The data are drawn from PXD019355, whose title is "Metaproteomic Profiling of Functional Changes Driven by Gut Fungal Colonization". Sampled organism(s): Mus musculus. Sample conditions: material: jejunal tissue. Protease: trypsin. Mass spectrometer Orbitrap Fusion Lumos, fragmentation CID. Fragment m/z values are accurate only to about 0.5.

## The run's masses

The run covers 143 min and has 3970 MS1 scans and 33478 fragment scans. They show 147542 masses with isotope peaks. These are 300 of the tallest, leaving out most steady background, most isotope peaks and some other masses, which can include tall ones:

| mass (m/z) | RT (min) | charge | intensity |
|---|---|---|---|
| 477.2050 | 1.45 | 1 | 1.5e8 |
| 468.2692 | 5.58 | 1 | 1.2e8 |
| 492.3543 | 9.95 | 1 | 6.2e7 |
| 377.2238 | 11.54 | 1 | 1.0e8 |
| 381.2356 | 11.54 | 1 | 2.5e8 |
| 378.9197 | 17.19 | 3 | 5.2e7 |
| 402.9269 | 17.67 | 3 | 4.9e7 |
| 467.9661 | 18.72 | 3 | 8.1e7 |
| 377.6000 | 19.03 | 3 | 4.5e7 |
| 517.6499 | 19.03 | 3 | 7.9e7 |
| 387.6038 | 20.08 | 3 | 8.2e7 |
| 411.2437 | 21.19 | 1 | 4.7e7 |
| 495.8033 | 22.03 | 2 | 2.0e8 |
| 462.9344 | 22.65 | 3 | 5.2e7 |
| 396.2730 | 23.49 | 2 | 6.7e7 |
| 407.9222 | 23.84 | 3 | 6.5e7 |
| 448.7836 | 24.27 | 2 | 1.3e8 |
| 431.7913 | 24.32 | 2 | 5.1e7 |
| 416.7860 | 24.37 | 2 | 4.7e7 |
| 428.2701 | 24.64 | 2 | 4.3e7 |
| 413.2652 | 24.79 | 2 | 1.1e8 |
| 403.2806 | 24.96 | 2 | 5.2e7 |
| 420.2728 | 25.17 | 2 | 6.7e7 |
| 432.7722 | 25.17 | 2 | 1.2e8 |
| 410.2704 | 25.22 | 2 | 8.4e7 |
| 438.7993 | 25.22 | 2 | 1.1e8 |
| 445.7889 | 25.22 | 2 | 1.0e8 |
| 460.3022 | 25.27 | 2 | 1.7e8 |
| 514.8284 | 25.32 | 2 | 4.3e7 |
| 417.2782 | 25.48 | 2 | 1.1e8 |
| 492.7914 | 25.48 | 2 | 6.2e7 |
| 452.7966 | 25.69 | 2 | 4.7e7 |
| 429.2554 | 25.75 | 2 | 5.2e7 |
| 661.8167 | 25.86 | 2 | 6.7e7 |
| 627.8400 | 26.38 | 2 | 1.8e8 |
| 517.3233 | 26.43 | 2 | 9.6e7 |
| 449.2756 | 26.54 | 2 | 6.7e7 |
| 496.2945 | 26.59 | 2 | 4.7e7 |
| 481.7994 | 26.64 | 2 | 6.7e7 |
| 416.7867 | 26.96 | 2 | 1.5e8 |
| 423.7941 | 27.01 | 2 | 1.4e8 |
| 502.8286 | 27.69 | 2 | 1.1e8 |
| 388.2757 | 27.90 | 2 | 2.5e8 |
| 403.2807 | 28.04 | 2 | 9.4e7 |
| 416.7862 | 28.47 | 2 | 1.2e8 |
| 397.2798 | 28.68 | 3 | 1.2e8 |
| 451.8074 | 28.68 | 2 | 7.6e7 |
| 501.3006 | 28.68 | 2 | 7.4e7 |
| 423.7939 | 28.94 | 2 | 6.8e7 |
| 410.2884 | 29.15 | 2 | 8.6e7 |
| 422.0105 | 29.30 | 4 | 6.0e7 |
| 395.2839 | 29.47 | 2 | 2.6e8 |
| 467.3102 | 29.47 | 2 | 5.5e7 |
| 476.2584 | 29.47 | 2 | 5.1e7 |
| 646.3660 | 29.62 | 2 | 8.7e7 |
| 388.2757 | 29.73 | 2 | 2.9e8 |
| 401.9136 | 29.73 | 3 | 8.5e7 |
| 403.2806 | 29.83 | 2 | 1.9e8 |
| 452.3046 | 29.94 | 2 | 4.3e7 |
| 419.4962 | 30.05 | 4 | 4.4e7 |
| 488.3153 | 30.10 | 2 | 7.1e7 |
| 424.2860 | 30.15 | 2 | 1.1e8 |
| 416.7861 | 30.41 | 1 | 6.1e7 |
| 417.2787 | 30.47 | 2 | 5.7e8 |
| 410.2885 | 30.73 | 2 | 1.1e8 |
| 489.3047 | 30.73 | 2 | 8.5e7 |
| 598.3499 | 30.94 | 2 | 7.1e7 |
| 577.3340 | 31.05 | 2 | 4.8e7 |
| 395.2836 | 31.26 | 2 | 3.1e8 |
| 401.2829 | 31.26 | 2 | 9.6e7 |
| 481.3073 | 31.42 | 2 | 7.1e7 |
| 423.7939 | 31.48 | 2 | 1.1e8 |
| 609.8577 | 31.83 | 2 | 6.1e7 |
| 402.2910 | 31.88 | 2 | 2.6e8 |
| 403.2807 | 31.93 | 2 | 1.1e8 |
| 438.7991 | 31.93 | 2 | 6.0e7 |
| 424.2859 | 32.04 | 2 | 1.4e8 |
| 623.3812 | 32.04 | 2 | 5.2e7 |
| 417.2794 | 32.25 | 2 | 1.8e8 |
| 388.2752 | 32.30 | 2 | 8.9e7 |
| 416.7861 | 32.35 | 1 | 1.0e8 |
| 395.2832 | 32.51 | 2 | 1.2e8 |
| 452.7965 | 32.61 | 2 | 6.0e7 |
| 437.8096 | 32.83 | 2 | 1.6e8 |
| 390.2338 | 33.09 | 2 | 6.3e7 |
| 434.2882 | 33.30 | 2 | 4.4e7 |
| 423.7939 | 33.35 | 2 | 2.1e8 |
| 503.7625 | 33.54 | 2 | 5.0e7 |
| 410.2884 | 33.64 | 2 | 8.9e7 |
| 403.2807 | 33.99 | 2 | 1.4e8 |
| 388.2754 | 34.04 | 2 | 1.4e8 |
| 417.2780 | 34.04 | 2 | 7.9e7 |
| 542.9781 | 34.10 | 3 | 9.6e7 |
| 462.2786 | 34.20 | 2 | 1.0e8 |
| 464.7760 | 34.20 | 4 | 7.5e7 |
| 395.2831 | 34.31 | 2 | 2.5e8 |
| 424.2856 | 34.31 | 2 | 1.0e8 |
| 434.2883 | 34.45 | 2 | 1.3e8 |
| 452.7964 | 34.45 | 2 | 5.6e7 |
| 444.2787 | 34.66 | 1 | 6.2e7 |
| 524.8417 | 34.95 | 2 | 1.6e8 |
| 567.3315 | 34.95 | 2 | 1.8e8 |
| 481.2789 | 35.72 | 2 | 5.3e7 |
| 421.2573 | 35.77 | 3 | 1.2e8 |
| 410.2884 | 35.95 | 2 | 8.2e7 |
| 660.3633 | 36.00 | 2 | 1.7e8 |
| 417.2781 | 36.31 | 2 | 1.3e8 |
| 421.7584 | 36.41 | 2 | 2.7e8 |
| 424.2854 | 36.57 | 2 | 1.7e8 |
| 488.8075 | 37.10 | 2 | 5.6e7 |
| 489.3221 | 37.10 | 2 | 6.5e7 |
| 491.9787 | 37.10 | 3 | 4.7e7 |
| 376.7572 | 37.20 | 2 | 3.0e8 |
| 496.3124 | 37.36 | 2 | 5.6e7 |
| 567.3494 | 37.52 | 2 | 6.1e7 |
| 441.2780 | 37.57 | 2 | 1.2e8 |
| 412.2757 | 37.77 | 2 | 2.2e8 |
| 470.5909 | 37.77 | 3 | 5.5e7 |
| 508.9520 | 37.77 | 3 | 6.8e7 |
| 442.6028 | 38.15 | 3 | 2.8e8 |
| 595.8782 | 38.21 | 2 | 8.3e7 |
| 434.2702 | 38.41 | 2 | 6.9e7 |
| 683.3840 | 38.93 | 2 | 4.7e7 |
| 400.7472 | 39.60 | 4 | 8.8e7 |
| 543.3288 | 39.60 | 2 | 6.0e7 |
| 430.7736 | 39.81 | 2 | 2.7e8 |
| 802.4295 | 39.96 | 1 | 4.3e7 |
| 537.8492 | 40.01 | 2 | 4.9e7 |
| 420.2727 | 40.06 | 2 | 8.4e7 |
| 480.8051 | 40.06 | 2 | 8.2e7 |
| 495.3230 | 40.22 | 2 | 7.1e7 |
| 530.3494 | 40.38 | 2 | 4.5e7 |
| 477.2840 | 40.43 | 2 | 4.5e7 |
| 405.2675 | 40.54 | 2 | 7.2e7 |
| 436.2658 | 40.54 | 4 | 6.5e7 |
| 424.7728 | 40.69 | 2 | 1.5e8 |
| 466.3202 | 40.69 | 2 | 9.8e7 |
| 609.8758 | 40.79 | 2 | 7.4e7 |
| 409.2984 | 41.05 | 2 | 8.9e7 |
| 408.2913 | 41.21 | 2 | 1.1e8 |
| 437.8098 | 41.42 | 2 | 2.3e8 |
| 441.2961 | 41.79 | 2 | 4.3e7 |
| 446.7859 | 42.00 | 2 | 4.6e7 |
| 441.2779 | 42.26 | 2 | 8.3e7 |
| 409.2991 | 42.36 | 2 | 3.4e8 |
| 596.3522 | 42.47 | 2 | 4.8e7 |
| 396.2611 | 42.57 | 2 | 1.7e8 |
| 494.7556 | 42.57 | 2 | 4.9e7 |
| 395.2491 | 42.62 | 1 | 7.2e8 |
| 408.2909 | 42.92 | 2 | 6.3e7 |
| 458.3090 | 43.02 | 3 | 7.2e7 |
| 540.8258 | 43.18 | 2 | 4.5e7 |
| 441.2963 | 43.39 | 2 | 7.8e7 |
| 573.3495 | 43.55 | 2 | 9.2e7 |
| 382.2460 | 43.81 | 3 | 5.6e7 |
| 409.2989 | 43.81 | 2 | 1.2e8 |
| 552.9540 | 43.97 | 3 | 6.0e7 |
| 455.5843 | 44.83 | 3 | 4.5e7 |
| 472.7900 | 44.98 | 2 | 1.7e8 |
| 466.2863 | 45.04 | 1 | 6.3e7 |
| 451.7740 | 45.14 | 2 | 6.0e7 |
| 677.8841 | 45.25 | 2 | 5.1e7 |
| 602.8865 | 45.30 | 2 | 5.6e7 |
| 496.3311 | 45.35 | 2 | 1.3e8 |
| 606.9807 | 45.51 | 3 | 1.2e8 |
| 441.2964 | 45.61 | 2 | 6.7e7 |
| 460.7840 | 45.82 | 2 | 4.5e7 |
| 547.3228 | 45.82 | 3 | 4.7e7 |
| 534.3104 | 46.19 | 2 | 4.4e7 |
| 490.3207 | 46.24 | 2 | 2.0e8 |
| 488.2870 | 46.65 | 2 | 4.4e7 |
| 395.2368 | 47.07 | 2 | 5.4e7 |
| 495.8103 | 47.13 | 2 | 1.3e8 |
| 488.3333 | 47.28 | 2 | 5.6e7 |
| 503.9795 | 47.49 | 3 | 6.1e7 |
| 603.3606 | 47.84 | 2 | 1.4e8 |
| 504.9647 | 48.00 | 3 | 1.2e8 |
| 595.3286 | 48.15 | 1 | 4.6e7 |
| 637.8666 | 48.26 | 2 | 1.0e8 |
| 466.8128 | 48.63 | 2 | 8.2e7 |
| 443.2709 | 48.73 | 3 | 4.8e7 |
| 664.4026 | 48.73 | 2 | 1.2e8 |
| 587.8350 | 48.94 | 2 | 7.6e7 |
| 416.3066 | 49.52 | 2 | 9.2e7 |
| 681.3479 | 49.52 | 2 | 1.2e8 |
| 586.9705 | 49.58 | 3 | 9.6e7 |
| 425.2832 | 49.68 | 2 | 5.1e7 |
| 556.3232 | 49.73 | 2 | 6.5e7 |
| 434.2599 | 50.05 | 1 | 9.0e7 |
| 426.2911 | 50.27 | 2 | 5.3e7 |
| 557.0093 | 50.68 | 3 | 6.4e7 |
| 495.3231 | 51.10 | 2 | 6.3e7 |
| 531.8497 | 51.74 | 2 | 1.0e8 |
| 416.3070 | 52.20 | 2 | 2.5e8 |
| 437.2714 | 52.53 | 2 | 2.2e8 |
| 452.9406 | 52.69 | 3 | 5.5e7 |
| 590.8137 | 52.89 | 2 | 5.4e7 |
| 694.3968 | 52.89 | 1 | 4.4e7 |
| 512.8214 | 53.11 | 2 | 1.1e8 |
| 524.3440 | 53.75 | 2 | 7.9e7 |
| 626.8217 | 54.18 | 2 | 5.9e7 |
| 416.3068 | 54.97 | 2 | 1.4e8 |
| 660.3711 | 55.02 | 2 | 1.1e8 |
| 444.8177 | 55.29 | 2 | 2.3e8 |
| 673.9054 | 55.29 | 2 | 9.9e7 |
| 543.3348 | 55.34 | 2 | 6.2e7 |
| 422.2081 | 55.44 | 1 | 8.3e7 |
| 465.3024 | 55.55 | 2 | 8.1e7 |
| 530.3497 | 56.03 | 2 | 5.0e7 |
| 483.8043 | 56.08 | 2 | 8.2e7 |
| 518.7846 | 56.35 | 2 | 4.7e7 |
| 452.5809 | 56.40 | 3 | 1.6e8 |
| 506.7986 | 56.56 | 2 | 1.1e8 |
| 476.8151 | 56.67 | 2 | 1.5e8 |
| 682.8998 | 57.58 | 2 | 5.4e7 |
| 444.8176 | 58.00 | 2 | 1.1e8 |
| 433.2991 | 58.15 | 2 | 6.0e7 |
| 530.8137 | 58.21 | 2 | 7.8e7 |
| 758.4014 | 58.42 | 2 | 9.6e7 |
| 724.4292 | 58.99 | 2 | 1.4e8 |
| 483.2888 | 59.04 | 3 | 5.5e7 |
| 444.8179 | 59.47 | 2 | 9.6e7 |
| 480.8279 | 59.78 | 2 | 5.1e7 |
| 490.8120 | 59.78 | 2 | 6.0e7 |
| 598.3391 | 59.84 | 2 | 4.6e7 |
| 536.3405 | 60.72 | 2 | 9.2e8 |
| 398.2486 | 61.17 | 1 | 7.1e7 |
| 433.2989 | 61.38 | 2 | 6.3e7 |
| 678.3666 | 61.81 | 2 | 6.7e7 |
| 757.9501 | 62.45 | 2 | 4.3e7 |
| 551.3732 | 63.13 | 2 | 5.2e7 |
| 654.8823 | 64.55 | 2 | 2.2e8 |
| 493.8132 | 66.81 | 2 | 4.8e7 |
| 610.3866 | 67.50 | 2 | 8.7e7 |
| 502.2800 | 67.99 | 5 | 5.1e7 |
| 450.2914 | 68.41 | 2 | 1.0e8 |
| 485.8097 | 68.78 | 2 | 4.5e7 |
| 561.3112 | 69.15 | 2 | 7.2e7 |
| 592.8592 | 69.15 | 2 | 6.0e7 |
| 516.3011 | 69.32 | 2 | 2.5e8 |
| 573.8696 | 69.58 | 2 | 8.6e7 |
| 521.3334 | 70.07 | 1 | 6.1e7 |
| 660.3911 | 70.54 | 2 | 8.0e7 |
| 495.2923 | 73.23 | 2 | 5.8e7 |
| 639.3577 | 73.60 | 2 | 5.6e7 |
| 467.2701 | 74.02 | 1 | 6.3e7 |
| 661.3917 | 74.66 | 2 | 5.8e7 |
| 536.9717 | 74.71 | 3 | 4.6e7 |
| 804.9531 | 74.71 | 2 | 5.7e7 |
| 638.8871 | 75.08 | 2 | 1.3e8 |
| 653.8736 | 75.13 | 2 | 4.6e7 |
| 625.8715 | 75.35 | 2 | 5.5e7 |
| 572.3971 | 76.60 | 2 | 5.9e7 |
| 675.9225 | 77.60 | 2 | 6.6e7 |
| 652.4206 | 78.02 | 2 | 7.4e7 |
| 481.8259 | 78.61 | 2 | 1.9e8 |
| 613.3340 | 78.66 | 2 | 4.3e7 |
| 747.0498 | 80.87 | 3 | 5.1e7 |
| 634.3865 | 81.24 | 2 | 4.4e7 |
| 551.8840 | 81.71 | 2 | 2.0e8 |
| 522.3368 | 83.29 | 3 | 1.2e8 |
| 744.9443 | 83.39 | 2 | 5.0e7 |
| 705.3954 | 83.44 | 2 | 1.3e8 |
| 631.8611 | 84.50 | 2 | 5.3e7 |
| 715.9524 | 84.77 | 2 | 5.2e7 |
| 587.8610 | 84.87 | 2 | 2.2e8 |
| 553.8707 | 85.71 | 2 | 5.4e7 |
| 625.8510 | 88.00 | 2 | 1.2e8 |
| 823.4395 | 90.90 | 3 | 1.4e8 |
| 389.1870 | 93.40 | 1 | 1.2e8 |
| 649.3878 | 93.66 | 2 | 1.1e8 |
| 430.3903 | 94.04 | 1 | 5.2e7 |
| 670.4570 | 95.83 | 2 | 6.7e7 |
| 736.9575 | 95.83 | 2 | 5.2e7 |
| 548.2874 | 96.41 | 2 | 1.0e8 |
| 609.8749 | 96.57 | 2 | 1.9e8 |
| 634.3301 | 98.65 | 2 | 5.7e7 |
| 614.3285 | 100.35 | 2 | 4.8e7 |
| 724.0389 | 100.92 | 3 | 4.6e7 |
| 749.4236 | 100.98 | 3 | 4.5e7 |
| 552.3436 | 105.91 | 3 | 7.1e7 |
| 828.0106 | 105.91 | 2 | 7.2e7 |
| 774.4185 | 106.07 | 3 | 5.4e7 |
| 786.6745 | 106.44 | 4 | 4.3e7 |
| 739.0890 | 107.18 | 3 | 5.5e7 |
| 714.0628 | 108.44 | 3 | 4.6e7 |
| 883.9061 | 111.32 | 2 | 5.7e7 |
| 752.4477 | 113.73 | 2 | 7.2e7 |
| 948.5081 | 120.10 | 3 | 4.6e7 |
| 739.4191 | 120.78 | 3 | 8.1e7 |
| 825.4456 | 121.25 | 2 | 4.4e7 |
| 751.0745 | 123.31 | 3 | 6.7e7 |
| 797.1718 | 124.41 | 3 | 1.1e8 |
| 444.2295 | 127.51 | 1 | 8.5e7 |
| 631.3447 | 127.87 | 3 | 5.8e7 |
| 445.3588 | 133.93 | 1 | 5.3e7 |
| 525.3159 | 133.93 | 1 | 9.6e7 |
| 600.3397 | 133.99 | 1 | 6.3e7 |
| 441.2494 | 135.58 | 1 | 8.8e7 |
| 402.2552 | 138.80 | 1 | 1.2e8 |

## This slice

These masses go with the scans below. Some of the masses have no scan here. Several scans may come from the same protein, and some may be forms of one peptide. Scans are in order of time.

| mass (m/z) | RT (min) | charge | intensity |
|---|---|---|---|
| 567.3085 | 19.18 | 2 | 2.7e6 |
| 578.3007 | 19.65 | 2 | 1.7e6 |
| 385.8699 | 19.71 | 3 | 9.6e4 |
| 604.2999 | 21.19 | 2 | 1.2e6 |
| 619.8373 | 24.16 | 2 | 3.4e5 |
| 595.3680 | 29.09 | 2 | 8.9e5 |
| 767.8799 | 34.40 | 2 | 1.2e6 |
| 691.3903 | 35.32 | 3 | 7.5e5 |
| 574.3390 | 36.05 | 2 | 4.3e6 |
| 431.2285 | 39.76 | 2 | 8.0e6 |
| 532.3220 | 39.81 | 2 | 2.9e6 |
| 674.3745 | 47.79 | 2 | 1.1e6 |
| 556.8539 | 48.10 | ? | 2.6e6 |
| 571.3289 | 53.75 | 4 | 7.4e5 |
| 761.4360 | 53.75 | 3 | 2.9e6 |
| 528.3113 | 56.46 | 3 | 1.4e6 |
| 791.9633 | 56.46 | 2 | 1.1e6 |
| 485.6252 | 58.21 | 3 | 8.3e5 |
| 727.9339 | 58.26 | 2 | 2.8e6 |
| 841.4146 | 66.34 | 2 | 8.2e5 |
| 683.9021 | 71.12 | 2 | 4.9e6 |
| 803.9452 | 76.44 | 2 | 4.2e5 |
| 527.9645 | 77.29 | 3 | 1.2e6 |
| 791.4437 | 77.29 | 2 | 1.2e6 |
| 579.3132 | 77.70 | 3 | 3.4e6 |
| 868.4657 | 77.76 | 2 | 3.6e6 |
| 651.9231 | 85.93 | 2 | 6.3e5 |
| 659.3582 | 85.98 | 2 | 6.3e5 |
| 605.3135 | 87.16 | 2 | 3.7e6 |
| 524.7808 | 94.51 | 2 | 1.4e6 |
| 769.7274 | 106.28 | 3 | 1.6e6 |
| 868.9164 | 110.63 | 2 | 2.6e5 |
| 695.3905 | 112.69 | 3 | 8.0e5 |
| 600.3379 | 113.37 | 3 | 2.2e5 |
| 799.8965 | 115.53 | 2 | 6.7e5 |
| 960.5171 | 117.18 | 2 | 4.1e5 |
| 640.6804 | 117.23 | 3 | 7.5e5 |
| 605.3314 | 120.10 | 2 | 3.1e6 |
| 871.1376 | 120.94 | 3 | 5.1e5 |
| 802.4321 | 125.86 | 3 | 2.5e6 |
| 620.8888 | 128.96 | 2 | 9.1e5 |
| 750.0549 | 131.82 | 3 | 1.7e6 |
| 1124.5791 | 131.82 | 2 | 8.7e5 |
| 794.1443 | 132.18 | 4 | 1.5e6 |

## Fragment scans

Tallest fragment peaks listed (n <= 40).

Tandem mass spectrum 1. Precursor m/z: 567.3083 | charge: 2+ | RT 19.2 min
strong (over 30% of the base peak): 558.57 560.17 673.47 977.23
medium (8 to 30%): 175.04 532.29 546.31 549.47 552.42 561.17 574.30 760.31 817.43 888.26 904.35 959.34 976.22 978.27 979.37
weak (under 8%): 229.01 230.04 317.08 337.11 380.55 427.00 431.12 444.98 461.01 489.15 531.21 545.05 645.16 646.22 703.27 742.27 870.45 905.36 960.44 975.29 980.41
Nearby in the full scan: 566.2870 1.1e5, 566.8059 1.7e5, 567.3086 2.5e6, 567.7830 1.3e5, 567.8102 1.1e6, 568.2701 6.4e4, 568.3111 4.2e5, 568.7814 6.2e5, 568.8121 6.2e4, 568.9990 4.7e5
Ion assignments:
y1	175.04
y2-NH3	229.01
b1	317.08
b2	431.12
y4	461.01
a3	532.29
precursor-H2O++	558.57
b3	560.17
b3 isotope	561.17
y5	574.30
y6	703.27
b5-H2O	742.27
b5	760.31
y7	817.43
b6-H2O	870.45
b6	888.26
b7	959.34
b7 isotope	960.44
Candidate: [+229.1629]-SNELSQAR
Posterior probability: 0.99

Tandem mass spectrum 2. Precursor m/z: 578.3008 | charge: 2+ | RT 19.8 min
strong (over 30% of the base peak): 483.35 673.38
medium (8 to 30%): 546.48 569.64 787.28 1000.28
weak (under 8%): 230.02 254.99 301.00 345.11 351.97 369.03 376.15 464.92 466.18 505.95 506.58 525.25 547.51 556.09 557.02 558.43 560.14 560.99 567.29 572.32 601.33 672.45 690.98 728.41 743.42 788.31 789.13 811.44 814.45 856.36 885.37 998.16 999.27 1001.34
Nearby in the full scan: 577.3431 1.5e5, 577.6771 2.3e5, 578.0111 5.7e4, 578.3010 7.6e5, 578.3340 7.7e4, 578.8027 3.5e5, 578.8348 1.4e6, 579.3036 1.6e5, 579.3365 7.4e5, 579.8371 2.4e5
Ion assignments:
b1	345.11
y3	369.03
y4-NH3	466.18
y4	483.35
b3	558.43
b4	673.38
b5	787.28
b5 isotope	788.31
y7	811.44
Candidate: [+229.1629]-DVNDNPPR
Posterior probability: 0.95

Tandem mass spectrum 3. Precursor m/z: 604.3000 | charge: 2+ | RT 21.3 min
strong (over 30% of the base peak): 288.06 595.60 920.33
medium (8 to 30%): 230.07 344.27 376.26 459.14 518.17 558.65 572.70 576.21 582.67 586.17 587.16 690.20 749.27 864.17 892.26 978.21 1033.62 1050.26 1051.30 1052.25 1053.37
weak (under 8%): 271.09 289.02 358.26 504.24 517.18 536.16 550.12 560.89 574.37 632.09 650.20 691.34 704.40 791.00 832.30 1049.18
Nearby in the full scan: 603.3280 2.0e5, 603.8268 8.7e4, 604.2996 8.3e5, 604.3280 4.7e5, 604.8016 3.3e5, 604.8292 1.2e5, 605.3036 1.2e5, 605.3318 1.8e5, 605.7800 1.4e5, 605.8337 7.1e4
Ion assignments:
y2-NH3	271.09
y2	288.06
b1	344.27
b2	504.24
y4	518.17
precursor-H2O++	595.60
b4	690.20
b4 isotope	691.34
y6	704.40
y7	864.17
a6	892.26
b6	920.33
b7	1033.62
Candidate: [+229.1629]-NC[+57.0215]GETELR
Posterior probability: 0.99

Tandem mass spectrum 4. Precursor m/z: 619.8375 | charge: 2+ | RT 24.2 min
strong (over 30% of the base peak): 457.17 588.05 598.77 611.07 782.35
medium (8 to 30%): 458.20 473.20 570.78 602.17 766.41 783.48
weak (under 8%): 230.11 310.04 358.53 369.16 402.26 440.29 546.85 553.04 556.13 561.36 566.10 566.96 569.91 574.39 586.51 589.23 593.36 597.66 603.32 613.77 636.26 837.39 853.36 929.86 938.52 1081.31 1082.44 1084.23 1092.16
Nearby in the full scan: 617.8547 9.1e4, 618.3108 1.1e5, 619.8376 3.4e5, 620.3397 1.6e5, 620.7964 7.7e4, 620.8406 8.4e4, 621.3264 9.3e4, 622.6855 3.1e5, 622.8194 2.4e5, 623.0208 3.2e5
Ion assignments:
y3-NH3	369.16
b2	402.26
y4-NH3	440.29
y4	457.17
y4 isotope	458.20
b3	473.20
precursor-H2O++	611.07
y7	766.41
b6	782.35
b6 isotope	783.48
y8	837.39
b7	853.36
y9	938.52
Candidate: [+229.1629]-ATAPPDAPNR
Posterior probability: 0.99

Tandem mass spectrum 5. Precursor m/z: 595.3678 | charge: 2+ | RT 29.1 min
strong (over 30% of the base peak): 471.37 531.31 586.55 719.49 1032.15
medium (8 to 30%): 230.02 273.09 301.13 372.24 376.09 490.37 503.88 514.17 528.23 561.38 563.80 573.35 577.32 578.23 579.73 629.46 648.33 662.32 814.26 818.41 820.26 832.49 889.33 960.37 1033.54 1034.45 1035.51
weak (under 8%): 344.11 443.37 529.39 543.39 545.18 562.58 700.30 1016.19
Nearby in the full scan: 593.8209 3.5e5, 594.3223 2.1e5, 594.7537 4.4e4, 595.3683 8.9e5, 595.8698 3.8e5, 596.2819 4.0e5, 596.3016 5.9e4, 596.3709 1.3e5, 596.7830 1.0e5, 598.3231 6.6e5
Ion assignments:
a1	273.09
b1	301.13
a2	344.11
b2	372.24
y1	376.09
a3	443.37
b3	471.37
y2	490.37
b4	528.23
y3-H2O	543.39
y3	561.38
precursor-H2O++	586.55
b5	629.46
y4	662.32
b6	700.30
y5	719.49
b7	814.26
y6	818.41
y7	889.33
Candidate: [+229.1629]-AAVGTANK[+229.1629]
Posterior probability: 0.99

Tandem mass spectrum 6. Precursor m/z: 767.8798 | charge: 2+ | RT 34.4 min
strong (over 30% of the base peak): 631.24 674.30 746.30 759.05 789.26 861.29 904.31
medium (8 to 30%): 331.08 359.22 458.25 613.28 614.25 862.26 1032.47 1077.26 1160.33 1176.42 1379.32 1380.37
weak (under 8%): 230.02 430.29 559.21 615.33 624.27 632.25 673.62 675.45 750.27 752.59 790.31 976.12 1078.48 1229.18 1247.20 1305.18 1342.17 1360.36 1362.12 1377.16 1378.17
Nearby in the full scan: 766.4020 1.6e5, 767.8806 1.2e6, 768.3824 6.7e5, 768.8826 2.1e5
Ion assignments:
a1	331.08
b1	359.22
a2	430.29
b2	458.25
b3	559.21
y5-H2O	613.28
y5-NH3	614.25
y5	631.24
y5 isotope	632.25
b4	674.30
b4 isotope	675.45
y6	746.30
precursor-H2O++	759.05
b5	789.26
b5 isotope	790.31
y7	861.29
y7 isotope	862.26
b6	904.31
b7	1032.47
y9	1077.26
b8	1160.33
y10	1176.42
Candidate: [+229.1629]-EVTDDDQQSLR
Posterior probability: 0.99

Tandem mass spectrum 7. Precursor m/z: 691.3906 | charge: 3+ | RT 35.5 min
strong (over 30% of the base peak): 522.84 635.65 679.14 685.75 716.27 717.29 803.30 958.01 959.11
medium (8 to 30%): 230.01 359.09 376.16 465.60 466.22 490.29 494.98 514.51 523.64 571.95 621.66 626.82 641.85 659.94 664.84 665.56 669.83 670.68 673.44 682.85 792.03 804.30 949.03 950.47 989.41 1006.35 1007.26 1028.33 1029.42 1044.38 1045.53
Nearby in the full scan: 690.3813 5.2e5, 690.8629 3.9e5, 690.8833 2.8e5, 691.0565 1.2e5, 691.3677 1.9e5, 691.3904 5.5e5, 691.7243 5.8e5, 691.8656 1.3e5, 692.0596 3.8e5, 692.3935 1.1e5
Ion assignments:
y1-NH3 or y4++	359.09
y1	376.16
y6++	466.22
y2	490.29
b5++	522.84
y8++	571.95
b7++	635.65
b8-H2O++	669.83
b8++	679.14
y4	716.27
y4 isotope	717.29
b10++	792.03
y5	803.30
y5 isotope	804.30
y7	1028.33
y7 isotope	1029.42
b5	1044.38
b5 isotope	1045.53
Candidate: [+229.1629]-DK[+229.1629]VENPQSPENK[+229.1629]
Posterior probability: 0.99

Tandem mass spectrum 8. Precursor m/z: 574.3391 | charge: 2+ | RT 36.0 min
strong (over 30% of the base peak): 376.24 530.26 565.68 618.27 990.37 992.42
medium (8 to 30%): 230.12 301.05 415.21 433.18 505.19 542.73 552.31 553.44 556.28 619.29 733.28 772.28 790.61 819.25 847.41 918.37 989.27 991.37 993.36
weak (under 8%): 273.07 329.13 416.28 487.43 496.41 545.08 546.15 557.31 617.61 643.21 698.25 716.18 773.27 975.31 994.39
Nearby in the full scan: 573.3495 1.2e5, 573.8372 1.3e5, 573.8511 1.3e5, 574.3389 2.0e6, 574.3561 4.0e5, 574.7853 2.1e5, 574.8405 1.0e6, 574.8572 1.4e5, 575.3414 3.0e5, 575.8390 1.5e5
Ion assignments:
y4-H2O++	329.13
y1	376.24
y2	505.19
b4	530.26
y3	618.27
y3 isotope	619.29
b5	643.21
b6	772.28
b6 isotope	773.27
Candidate: [+229.1629]-DAGGIEK[+229.1629]
Posterior probability: 0.35

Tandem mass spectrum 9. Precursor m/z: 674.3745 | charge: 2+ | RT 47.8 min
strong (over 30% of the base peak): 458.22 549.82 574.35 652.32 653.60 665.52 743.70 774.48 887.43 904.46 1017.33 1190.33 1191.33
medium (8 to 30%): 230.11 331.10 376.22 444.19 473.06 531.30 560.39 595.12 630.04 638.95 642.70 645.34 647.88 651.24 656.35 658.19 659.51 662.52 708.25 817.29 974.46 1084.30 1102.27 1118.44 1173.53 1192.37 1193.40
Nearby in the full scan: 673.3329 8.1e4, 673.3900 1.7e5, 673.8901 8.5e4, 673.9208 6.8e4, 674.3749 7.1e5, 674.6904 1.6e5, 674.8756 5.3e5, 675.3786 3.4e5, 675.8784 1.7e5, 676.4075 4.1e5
Compared with scan 1, this peptide measures about 214.13 Da heavier. Shared peaks include that scan's y5 and y7. Moved by the same mass: scan 1's b1 to 531.30 (b3 here), b2 to 645.34 (b4 here), b3 to 774.48 (b5 here), b5 to 974.46 (b7 here), b7 to 1173.53 (b9 here).
Ion assignments:
b1	331.10
b2	444.19
b3	531.30
y5	574.35
b4	645.34
precursor-H2O++	665.52
b5	774.48
y7	817.29
b6	887.43
y8	904.46
b7	974.46
y9	1017.33
b9	1173.53
Candidate: [+229.1629]-TLSNELSQAR
Posterior probability: 0.99

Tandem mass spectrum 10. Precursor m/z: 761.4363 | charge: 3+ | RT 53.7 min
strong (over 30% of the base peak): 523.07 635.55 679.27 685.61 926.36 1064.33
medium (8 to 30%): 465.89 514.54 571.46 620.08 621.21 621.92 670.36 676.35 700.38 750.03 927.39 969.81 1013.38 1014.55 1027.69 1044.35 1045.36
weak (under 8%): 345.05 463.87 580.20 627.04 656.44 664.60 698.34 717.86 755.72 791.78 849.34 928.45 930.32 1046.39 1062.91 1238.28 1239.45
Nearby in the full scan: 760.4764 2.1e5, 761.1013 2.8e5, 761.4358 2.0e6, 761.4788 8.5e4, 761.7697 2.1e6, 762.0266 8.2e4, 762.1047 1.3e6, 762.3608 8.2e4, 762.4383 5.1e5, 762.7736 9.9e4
Against scan 7, the neutral mass is about 210.14 Da heavier. Recurring here: that scan's b5, b5++, b7++, b8++ and b10++. Moved by the same mass: that scan's y2 to 700.38 (y4 here), y4 to 926.36 (y6 here), y5 to 1013.38 (y7 here).
Ion assignments:
b1	345.05
y6++	463.87
b4++	465.89
b5++	523.07
y8++ or b6++	571.46
y9++	620.08
b7++	635.55
b8-NH3++ or b8-H2O++	670.36
b8++	679.27
b12+++	685.61
y4	700.38
b10++	791.78
b11++	849.34
y6	926.36
y6 isotope	927.39
b4	930.32
y13++	969.81
y7	1013.38
b12++	1027.69
b5	1044.35
b5 isotope	1045.36
Candidate: [+229.1629]-DK[+229.1629]VENPQSPENK[+229.1629]PL
Posterior probability: 0.99

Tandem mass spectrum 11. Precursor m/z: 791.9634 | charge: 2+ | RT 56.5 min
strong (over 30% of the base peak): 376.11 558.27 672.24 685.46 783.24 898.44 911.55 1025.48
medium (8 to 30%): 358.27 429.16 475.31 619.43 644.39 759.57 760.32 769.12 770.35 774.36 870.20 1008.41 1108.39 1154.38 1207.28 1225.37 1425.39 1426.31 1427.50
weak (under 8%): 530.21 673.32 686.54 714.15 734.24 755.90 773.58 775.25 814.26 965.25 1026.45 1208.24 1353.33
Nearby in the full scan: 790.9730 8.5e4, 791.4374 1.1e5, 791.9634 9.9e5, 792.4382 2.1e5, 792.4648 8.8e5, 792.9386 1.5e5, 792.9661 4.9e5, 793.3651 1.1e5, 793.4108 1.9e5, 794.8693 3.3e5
Ion assignments:
b1	358.27
y1	376.11
b2	429.16
y2	475.31
a3	530.21
b3	558.27
a4	644.39
b4	672.24
b4 isotope	673.32
y4	685.46
y4 isotope	686.54
b5	769.12
precursor-H2O++	783.24
y5	814.26
b6	898.44
y6	911.55
y7-NH3	1008.41
y7	1025.48
y7 isotope	1026.45
b8	1108.39
y8	1154.38
y9	1225.37
Candidate: [+229.1629]-QAENPEPLVK[+229.1629]
Posterior probability: 0.99

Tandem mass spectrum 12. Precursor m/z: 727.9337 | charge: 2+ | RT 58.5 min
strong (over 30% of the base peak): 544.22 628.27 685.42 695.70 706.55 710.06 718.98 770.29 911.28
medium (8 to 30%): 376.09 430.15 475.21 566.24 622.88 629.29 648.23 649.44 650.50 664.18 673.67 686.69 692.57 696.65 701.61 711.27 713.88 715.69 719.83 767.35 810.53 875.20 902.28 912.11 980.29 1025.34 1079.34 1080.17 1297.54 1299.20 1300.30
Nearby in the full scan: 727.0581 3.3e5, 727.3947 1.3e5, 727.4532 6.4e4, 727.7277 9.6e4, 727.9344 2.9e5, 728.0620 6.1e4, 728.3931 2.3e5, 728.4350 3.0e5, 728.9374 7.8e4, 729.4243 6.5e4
Compared with scan 11, the neutral mass is about 128.06 Da lighter. The peaks in common include that scan's y1, y2, y4, y6 and y7. Moved by the same mass: that scan's b3 to 430.15 (b2 here), b4 to 544.22 (b3 here), b6 to 770.29 (b5 here), b8 to 980.29 (b7 here).
Ion assignments:
y1	376.09
b2	430.15
y2	475.21
b3	544.22
y4	685.42
precursor-H2O++	718.98
b5	770.29
y6	911.28
y6 isotope	912.11
b7	980.29
y7	1025.34
b8	1079.34
b8 isotope	1080.17
Candidate: [+229.1629]-AENPEPLVK[+229.1629]
Posterior probability: 0.98

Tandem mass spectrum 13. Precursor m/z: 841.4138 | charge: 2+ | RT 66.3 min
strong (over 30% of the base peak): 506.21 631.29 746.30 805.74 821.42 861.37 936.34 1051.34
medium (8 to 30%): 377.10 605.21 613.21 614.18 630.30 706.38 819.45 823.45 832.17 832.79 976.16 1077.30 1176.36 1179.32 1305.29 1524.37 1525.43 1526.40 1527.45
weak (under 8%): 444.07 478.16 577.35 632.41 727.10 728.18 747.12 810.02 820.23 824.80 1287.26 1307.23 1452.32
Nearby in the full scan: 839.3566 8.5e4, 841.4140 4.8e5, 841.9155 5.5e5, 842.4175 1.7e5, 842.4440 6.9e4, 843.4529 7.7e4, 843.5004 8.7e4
Relative to scan 6, the neutral mass is about 147.07 Da heavier. The peaks in common include scan 6's y5, y6, y7, y9 and y10. Shifted by that mass: that scan's b1 to 506.21 (b2 here), b2 to 605.21 (b3 here), b3 to 706.38 (b4 here), b4 to 821.42 (b5 here), b5 to 936.34 (b6 here).
Ion assignments:
b1	377.10
a2	478.16
b2	506.21
a3	577.35
b3	605.21
y5-H2O	613.21
y5-NH3	614.18
y5	631.29
y5 isotope	632.41
b4	706.38
y6	746.30
y6 isotope	747.12
b5	821.42
precursor-H2O++	832.17
y7	861.37
b6	936.34
y8	976.16
b7	1051.34
y9	1077.30
y10	1176.36
b8	1179.32
y11	1305.29
Candidate: [+229.1629]-FEVTDDDQQSLR
Posterior probability: 0.99

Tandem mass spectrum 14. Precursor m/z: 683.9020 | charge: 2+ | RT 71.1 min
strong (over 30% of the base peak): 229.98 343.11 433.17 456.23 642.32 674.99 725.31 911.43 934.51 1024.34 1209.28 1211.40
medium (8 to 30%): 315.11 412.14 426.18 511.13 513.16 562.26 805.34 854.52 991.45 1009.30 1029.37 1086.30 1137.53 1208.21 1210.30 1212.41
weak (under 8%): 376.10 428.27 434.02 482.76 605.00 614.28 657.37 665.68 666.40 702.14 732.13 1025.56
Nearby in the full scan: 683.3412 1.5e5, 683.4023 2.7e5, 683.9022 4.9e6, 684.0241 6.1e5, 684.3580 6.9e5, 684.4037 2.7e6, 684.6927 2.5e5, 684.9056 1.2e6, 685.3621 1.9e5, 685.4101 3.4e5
Ion assignments:
a1	315.11
b1	343.11
y1	376.10
a2	428.27
y2	433.17
y2 isotope	434.02
b2	456.23
b3 or y7++	513.16
y3	562.26
a4	614.28
b4	642.32
precursor-H2O++	674.99
y4	725.31
b5	805.34
y5	854.52
y6	911.43
b6	934.51
b7	991.45
y7	1024.34
Candidate: [+229.1629]-LIGEYEGK[+229.1629]
Posterior probability: 0.99

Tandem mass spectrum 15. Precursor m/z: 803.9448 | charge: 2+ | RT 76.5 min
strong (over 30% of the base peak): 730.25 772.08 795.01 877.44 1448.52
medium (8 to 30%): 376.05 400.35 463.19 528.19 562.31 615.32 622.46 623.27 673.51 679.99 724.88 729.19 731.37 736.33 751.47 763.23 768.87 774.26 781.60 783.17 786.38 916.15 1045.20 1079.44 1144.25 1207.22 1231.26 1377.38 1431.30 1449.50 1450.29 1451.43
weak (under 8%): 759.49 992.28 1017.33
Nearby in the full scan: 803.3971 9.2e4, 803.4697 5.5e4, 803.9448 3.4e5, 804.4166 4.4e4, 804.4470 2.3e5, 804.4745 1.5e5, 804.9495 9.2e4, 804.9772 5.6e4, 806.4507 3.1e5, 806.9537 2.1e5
Ion assignments:
y1	376.05
b2	400.35
y2	463.19
b3	528.19
y3	562.31
b4	615.32
b5	730.25
b5 isotope	731.37
precursor-H2O++	795.01
y5	877.44
b6	916.15
y6	992.28
a7	1017.33
b7	1045.20
y7	1079.44
b8	1144.25
b9	1231.26
Candidate: [+229.1629]-GLQSDWEVSK[+229.1629]
Posterior probability: 0.99

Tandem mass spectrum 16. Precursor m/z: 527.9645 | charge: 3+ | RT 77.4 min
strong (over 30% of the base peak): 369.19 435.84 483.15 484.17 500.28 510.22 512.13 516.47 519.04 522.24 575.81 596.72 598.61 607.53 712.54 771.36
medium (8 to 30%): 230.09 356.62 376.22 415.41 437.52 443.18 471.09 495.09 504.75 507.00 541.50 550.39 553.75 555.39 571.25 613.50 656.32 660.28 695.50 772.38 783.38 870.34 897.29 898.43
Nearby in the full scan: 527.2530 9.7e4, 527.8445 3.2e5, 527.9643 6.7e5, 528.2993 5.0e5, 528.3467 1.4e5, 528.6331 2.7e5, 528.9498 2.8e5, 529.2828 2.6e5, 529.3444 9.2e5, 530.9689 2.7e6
Relative to scan 2, this peptide measures about 426.28 Da heavier. Recurring here: that scan's y3 and y4. Moved by the same mass: scan 2's b1 to 771.36 (b5 here).
Ion assignments:
y6++	356.62
y3	369.19
b6++	435.84
y4	483.15
precursor-H2O+++	522.24
b8-H2O++	541.50
b8++	550.39
b3	555.39
y10++	571.25
b9++	607.53
b4	656.32
b11-H2O++	695.50
b5	771.36
b5 isotope	772.38
b6	870.34
Candidate: [+229.1629]-LVLTDVNDNPPR
Posterior probability: 0.99

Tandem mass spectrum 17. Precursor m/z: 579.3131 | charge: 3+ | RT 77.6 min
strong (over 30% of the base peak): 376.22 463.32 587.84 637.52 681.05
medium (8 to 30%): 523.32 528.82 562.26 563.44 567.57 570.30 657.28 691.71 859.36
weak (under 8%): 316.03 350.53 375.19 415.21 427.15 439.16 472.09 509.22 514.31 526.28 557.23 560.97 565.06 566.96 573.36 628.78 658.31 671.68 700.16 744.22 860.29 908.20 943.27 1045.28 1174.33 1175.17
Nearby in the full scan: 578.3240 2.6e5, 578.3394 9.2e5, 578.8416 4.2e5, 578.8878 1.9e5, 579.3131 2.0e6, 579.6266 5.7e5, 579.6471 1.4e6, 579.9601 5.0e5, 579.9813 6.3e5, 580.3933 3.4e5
Relative to scan 15, this peptide measures about 129.04 Da heavier. The peaks in common include scan 15's y1, y2 and y3. Moved by the same mass: that scan's b3 to 657.28 (b4 here), b4 to 744.22 (b5 here), b5 to 859.36 (b6 here), b6 to 1045.28 (b7 here), b7 to 1174.33 (b8 here).
Ion assignments:
y1	376.22
y5++	439.16
y2	463.32
b7-H2O++	514.31
b7++	523.32
y3	562.26
y3 isotope	563.44
precursor-H2O+++	573.36
b8++	587.84
b9++	637.52
b4	657.28
b4 isotope	658.31
b10++	681.05
b5	744.22
b6	859.36
b6 isotope	860.29
b7	1045.28
b8	1174.33
b8 isotope	1175.17
Candidate: [+229.1629]-EGLQSDWEVSK[+229.1629]
Posterior probability: 0.99

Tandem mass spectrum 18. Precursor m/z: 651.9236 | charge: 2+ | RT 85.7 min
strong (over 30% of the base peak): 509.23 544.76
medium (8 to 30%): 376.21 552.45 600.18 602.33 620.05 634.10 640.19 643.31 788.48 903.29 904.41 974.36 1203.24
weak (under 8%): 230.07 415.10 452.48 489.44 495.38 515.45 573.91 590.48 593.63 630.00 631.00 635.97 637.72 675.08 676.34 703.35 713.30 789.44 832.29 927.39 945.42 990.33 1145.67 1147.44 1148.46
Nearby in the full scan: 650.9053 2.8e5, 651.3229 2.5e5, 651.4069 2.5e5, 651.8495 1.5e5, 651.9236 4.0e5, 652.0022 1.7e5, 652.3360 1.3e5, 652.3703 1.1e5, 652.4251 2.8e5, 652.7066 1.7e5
Ion assignments:
y1	376.21
y2	489.44
y3	590.48
b3	600.18
y4	703.35
b4	713.30
y5	832.29
y6	945.42
Candidate: [+229.1629]-QLELTLK[+229.1629]
Posterior probability: 0.90

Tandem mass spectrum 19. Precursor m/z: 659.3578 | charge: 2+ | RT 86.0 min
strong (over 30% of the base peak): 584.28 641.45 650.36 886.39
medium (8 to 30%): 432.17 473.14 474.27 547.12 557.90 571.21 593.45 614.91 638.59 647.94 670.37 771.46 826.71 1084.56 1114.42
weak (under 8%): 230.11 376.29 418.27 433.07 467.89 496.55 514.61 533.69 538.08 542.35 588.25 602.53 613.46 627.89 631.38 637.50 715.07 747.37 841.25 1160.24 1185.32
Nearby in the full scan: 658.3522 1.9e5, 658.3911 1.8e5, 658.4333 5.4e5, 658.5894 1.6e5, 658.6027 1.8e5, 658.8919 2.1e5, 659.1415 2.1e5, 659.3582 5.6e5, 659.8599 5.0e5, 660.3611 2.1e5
Ion assignments:
y4	432.17
y4 isotope	433.07
y5	547.12
b3	571.21
precursor-H2O++	650.36
b4	670.37
y7	747.37
b5	771.46
b6	886.39
b8	1084.56
Candidate: [+229.1629]-LEVVTDPTTN
Posterior probability: 0.99

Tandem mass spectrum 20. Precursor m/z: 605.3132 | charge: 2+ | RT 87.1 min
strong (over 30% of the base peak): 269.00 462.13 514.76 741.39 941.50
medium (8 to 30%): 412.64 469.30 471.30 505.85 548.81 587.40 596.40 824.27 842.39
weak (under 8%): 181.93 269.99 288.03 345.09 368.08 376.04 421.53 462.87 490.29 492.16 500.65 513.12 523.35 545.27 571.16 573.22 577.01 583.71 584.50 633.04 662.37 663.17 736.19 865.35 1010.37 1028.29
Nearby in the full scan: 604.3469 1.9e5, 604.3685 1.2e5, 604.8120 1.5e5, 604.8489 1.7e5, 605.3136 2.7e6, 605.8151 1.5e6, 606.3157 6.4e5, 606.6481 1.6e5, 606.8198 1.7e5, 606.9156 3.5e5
Ion assignments:
y1	181.93
y2	269.00
b1	345.09
y3	368.08
y4	469.30
b3	571.16
precursor-H2O++	596.40
b5	741.39
b6-H2O	824.27
b6	842.39
y8	865.35
b7	941.50
b8-H2O	1010.37
b8	1028.29
Candidate: [+229.1629]-DPEGLTVSY
Posterior probability: 0.99

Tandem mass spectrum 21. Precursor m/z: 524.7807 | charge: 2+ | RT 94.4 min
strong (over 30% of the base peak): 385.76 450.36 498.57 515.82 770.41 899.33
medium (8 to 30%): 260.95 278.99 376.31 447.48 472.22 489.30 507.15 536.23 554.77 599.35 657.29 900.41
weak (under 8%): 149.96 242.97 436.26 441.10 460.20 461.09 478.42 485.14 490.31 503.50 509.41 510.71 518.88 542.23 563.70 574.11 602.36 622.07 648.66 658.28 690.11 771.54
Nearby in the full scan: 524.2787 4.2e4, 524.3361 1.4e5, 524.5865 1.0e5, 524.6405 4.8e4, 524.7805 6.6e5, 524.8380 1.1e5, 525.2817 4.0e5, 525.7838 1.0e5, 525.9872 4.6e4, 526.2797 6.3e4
Ion assignments:
y1	149.96
y2-H2O	260.95
y2	278.99
y4	507.15
precursor-H2O++	515.82
b3	542.23
b4	657.29
b4 isotope	658.28
b5	770.41
b5 isotope	771.54
b6	899.33
b6 isotope	900.41
Candidate: [+229.1629]-IAQDLEM
Posterior probability: 0.95

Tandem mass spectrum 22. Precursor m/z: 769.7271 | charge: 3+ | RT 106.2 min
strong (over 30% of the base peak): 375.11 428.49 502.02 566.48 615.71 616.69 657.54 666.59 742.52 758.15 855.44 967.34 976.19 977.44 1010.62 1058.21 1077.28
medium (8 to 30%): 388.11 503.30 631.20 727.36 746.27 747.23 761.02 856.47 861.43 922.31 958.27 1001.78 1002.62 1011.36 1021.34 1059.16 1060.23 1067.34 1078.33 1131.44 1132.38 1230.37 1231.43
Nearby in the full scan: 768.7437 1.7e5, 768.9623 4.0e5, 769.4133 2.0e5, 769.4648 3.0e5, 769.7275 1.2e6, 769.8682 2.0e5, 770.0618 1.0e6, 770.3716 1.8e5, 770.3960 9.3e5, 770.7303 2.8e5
Relative to scan 13, this peptide measures about 625.35 Da heavier. Recurring here: that scan's y5, y6, y7, y8 and y9. Moved by the same mass: scan 13's b1 to 1002.62 (b8 here), b2 to 1131.44 (b9 here), b3 to 1230.37 (b10 here).
Ion assignments:
y3	375.11
b2	388.11
y4	503.30
b9++	566.48
b10++	615.71
y5	631.20
b11-H2O++	657.54
b11++	666.59
b6	742.52
y6	746.27
b7	855.44
b7 isotope	856.47
y7	861.43
y8-H2O or b16-H2O++	958.27
b16++	967.34
y8	976.19
b8	1002.62
b17++	1010.62
b18-H2O++	1058.21
b18++	1067.34
y9	1077.28
y9 isotope	1078.33
b9	1131.44
b9 isotope	1132.38
b10	1230.37
b10 isotope	1231.43
Candidate: [+229.1629]-SAPGSLIFEVTDDDQQSLR
Posterior probability: 0.99

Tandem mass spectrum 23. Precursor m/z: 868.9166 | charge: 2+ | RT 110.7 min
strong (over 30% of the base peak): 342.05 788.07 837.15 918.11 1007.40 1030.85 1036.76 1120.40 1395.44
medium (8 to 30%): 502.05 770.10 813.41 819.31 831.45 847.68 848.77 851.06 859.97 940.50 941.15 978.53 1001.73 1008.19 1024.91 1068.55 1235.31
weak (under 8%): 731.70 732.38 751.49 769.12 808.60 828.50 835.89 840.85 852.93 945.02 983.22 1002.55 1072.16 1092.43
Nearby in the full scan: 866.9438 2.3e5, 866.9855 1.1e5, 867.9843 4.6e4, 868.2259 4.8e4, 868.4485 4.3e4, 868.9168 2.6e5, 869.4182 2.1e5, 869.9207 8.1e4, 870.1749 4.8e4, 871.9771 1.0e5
Ion assignments: none made
Candidate: no confident match

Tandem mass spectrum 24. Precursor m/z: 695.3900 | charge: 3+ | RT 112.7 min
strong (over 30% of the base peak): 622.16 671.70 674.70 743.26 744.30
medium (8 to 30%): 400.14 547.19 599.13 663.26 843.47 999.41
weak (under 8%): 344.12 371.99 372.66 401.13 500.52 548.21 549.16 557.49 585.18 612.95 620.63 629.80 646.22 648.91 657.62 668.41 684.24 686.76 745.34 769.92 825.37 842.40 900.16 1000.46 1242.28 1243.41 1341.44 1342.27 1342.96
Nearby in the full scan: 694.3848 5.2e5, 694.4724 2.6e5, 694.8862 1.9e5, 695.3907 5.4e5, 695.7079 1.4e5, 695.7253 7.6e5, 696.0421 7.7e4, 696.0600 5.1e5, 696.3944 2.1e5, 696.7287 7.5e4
Ion assignments:
y3	400.14
y3 isotope	401.13
y4	547.19
b3	585.18
b9++	622.16
y5	646.22
b10++	671.70
b4	684.24
y6	743.26
y6 isotope	744.30
y7-NH3	825.37
y7	842.40
b13++	843.47
b7	999.41
b7 isotope	1000.46
Candidate: [+229.1629]-ELIVTDVNEVPVFPQR
Posterior probability: 0.99

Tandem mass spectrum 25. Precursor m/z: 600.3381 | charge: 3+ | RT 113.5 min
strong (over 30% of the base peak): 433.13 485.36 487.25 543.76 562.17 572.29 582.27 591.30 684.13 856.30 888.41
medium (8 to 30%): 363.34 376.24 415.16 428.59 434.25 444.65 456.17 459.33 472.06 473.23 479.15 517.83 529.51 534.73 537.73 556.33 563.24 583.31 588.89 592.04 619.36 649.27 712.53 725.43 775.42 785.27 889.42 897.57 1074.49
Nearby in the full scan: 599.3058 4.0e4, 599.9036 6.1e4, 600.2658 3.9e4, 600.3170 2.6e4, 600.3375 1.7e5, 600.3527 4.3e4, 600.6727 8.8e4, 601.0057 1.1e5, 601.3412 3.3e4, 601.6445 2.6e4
Against scan 14, this peptide measures about 432.20 Da heavier. Recurring here: scan 14's y1, y2, y3 and y4. Moved by the same mass: scan 14's b1 to 775.42 (b5 here), b2 to 888.41 (b6 here), b4 to 1074.49 (b8 here).
Ion assignments:
y4++	363.34
y1	376.24
y2-H2O	415.16
y2	433.13
y2 isotope	434.25
b6++	444.65
y6++	456.17
b7++	473.23
a3	487.25
b8++	537.73
y3	562.17
y3 isotope	563.24
b9++	619.36
b10++	684.13
b11++	712.53
y4	725.43
b5	775.42
b6	888.41
b6 isotope	889.42
b8	1074.49
Candidate: [+229.1629]-DGLFLIGEYEGK[+229.1629]
Posterior probability: 0.99

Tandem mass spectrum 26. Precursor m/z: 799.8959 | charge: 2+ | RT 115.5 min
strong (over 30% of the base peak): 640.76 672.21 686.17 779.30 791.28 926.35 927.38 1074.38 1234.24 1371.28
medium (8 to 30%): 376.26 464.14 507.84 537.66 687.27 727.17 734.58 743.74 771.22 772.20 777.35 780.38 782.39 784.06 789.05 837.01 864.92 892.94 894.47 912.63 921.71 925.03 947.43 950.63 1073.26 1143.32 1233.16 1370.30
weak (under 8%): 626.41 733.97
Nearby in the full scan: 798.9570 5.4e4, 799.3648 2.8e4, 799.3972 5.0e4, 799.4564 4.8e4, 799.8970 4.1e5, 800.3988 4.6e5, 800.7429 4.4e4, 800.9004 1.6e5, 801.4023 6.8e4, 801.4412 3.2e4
Ion assignments:
b9++	686.17
b10++	733.97
b5	779.30
b5 isotope	780.38
b6	926.35
b7 or y9-H2O	1073.26
b9	1370.30
Candidate: [+229.1629]-DYTGLFFC[+57.0215]HPL
Posterior probability: 0.95

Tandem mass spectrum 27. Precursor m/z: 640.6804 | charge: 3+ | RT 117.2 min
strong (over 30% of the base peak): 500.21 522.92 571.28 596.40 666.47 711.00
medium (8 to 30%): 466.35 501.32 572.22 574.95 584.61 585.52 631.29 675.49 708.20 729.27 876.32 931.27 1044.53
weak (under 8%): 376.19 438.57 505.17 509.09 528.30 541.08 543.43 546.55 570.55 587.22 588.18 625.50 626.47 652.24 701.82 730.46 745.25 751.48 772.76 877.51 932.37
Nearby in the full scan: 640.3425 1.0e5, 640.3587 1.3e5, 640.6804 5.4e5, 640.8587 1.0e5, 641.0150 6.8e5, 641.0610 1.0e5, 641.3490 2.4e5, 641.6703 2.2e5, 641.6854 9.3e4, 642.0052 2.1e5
Ion assignments:
y8++	438.57
b7++	466.35
y4	500.21
y4 isotope	501.32
b8++	522.92
y5	571.28
y5 isotope	572.22
b9-H2O++	587.22
y11++	588.18
b9++	596.40
b10-H2O++ or b10-NH3++	631.29
b11-H2O++	666.47
b11++	675.49
b12-H2O++	701.82
b12++	711.00
y7	729.27
y7 isotope	730.46
b5	745.25
y8	876.32
y8 isotope	877.51
b7	931.27
b7 isotope	932.37
b8	1044.53
Candidate: [+229.1629]-IDSVTGEIFSAAPLDR
Posterior probability: 0.90

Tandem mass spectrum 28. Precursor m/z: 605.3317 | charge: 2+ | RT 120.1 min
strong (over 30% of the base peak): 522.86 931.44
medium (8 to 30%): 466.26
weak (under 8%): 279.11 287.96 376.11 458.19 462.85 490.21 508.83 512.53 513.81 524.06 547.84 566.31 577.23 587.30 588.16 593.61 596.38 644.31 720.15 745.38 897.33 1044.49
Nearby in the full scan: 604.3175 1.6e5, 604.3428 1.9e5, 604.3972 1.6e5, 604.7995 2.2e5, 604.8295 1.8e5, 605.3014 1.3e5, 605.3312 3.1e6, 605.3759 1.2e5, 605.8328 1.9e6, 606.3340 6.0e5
Relative to scan 27, the neutral mass is about 710.37 Da lighter. The peaks in common include that scan's b5, b7, b7++ and b8.
Ion assignments:
y2	279.11
b2	458.19
b7++	466.26
y5	566.31
precursor-H2O++	596.38
b4	644.31
b5	745.38
b7	931.44
b8	1044.49
Candidate: [+229.1629]-IDSVTGEIF
Posterior probability: 0.99

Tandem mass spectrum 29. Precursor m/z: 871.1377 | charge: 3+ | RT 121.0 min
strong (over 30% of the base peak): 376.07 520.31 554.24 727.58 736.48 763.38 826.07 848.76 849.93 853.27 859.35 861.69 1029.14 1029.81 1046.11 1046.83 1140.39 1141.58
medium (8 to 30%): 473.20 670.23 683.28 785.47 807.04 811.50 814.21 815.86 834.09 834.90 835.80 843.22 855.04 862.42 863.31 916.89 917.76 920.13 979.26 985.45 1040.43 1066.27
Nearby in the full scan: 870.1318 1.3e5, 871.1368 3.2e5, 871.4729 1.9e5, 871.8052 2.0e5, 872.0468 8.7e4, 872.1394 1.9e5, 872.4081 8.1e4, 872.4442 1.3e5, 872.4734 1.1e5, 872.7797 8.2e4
Ion assignments:
y1	376.07
y3	520.31
b4	670.23
y4	683.28
y11++	736.48
b12++	814.21
y7	985.45
b16++	1046.83
b8	1140.39
b8 isotope	1141.58
Candidate: [+229.1629]-VIDINDQIPIFETSNYGSK[+229.1629]
Posterior probability: 0.80

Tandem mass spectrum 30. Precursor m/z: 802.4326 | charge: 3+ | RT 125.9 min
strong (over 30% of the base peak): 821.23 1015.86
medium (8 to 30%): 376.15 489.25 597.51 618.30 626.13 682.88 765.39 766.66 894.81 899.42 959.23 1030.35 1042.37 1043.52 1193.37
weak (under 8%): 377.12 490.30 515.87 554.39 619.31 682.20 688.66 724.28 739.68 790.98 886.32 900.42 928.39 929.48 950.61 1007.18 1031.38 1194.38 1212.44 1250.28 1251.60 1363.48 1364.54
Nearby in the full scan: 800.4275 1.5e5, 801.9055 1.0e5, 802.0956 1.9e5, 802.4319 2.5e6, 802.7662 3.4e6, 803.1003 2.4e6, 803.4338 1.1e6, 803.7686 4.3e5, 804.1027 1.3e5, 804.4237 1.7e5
Ion assignments:
y1	376.15
y1 isotope	377.12
y2	489.25
y2 isotope	490.30
b8++	597.51
y3	618.30
y3 isotope	619.31
b9++	626.13
b10++	682.20
y4	765.39
b12++	821.23
b13++	894.81
b6	899.42
b6 isotope	900.42
y5	928.39
y5 isotope	929.48
b14++	959.23
b15++	1015.86
b7	1030.35
b7 isotope	1031.38
y6	1042.37
y6 isotope	1043.52
b8	1193.37
b8 isotope	1194.38
y8	1212.44
b10	1363.48
b10 isotope	1364.54
Candidate: [+229.1629]-IAQDLEMYGINYFEIK[+229.1629]
Posterior probability: 0.99

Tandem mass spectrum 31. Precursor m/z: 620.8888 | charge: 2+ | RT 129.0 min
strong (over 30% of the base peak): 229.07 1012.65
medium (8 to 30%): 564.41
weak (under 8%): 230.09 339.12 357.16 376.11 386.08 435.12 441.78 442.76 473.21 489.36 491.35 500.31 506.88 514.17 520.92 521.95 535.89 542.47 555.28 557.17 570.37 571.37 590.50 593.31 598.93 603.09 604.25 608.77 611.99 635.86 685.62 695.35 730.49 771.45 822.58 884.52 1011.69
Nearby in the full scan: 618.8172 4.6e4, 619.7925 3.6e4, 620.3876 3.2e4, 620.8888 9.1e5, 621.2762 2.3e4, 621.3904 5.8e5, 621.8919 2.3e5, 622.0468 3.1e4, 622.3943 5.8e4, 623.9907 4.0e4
Ion assignments:
y2	229.07
y3	357.16
precursor-H2O++	611.99
b5	771.45
b6	884.52
b7	1012.65
Candidate: [+229.1629]-TLIDVLQPL
Posterior probability: 0.98

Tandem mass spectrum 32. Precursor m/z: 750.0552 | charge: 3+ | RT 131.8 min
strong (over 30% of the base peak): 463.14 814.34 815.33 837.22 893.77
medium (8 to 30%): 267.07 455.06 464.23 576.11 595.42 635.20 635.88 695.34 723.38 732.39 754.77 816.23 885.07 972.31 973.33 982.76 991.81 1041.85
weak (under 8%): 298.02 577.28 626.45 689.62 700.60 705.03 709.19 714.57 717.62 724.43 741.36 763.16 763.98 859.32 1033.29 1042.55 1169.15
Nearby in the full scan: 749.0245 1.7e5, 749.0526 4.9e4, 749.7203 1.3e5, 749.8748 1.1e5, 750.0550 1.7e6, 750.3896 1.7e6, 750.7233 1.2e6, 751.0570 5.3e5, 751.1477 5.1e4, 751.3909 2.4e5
Ion assignments:
y2	267.07
y4	463.14
y4 isotope	464.23
b10++	635.20
y6	723.38
y6 isotope	724.43
b13-H2O++ or b13-NH3++	754.77
b13++	763.16
b6	814.34
b6 isotope	815.33
b14++	837.22
b15++	893.77
b17++	991.81
b18++	1041.85
Candidate: [+229.1629]-INDGGQPPMEGTVFLPVTF
Posterior probability: 0.90

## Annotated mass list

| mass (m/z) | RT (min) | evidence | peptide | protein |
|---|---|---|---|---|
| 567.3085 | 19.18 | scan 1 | [+229.1629]-SNELSQAR | Ezr |
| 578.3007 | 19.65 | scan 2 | [+229.1629]-DVNDNPPR | Cdh17 (or a close relative) |
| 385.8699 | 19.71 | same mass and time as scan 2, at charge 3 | [+229.1629]-DVNDNPPR | Cdh17 (or a close relative) |
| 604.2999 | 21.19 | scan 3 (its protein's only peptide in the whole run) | [+229.1629]-NC[+57.0215]GETELR | Dazap1 (rests on one peptide) |
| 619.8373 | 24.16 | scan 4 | [+229.1629]-ATAPPDAPNR | Vcl |
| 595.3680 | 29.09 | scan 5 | [+229.1629]-AAVGTANK[+229.1629] | Vcl |
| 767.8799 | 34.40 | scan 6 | [+229.1629]-EVTDDDQQSLR | Cdh17 |
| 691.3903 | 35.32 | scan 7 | [+229.1629]-DK[+229.1629]VENPQSPENK[+229.1629] | Cdh17 |
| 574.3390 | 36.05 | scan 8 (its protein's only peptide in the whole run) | [+229.1629]-DAGGIEK[+229.1629] (only a guess) | Ctnnd2, if the peptide is right (rests on one peptide) |
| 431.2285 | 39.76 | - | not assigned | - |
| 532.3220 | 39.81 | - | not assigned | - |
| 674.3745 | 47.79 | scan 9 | [+229.1629]-TLSNELSQAR | Ezr |
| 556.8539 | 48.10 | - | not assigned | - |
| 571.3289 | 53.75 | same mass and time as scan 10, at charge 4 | [+229.1629]-DK[+229.1629]VENPQSPENK[+229.1629]PL | Cdh17 |
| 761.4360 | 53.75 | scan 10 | [+229.1629]-DK[+229.1629]VENPQSPENK[+229.1629]PL | Cdh17 |
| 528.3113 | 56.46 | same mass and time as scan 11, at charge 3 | [+229.1629]-QAENPEPLVK[+229.1629] | Cdh17 |
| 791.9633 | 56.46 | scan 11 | [+229.1629]-QAENPEPLVK[+229.1629] | Cdh17 |
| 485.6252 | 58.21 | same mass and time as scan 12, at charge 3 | [+229.1629]-AENPEPLVK[+229.1629] | Cdh17 |
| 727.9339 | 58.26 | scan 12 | [+229.1629]-AENPEPLVK[+229.1629] | Cdh17 |
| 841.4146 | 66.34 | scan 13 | [+229.1629]-FEVTDDDQQSLR | Cdh17 |
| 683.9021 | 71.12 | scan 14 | [+229.1629]-LIGEYEGK[+229.1629] | Cdh17 |
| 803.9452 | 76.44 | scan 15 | [+229.1629]-GLQSDWEVSK[+229.1629] | Cdh17 |
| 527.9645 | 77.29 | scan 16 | [+229.1629]-LVLTDVNDNPPR | Cdh17 |
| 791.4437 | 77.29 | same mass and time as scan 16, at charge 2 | [+229.1629]-LVLTDVNDNPPR | Cdh17 |
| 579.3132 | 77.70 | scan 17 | [+229.1629]-EGLQSDWEVSK[+229.1629] | Cdh17 |
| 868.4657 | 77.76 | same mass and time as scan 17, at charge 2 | [+229.1629]-EGLQSDWEVSK[+229.1629] | Cdh17 |
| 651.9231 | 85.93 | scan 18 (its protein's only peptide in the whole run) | [+229.1629]-QLELTLK[+229.1629] | Arfip1 (rests on one peptide) |
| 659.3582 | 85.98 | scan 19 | [+229.1629]-LEVVTDPTTN | Cdh17 |
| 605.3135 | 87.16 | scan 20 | [+229.1629]-DPEGLTVSY | Cdh17 |
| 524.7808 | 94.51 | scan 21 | [+229.1629]-IAQDLEM | Ezr (or a close relative) |
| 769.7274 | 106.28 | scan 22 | [+229.1629]-SAPGSLIFEVTDDDQQSLR | Cdh17 |
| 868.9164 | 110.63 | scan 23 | not assigned | - |
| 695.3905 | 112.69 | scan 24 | [+229.1629]-ELIVTDVNEVPVFPQR | Cdh17 |
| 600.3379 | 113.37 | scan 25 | [+229.1629]-DGLFLIGEYEGK[+229.1629] | Cdh17 |
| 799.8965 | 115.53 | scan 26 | [+229.1629]-DYTGLFFC[+57.0215]HPL | Cdh17 |
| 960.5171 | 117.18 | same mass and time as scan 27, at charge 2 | [+229.1629]-IDSVTGEIFSAAPLDR | Cdh17 |
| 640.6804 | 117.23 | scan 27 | [+229.1629]-IDSVTGEIFSAAPLDR | Cdh17 |
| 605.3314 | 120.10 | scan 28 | [+229.1629]-IDSVTGEIF | Cdh17 |
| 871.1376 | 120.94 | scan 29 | [+229.1629]-VIDINDQIPIFETSNYGSK[+229.1629] (uncertain) | Cdh17, if the peptide is right |
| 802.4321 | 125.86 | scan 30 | [+229.1629]-IAQDLEMYGINYFEIK[+229.1629] | Ezr |
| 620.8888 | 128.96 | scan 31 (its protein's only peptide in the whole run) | [+229.1629]-TLIDVLQPL | Wars1 (rests on one peptide) |
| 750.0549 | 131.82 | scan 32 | [+229.1629]-INDGGQPPMEGTVFLPVTF | Cdh17 |
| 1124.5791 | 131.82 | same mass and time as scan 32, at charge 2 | [+229.1629]-INDGGQPPMEGTVFLPVTF | Cdh17 |
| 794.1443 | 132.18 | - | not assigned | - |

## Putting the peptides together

- Scans 1, 9, 21 and 30: 4 peptides of Ezrin (Ezr, P26040). These scans cover residues 194-209 and 533-542 of its 586 residues. 1 of the peptides could also come from a close relative.
- Scans 2, 6, 7, 10, 11, 12, 13, 14, 15, 16, 17, 19, 20, 22, 24, 25, 26, 27, 28 and 32: 20 peptides of Cadherin-17 (Cdh17, Q9R100). These scans cover residues 390-401, 499-508, 531-540, 553-568, 591-599, 611-626, 654-665, 669-698, 709-719, 745-763 and 812-825 of its 827 residues. 1 of the peptides could also come from a close relative. Scan 29 may belong here too.
- Scans 4 and 5: 2 peptides of Vinculin (Vcl, Q64727). These scans cover residues 613-622 and 648-655 of its 1066 residues.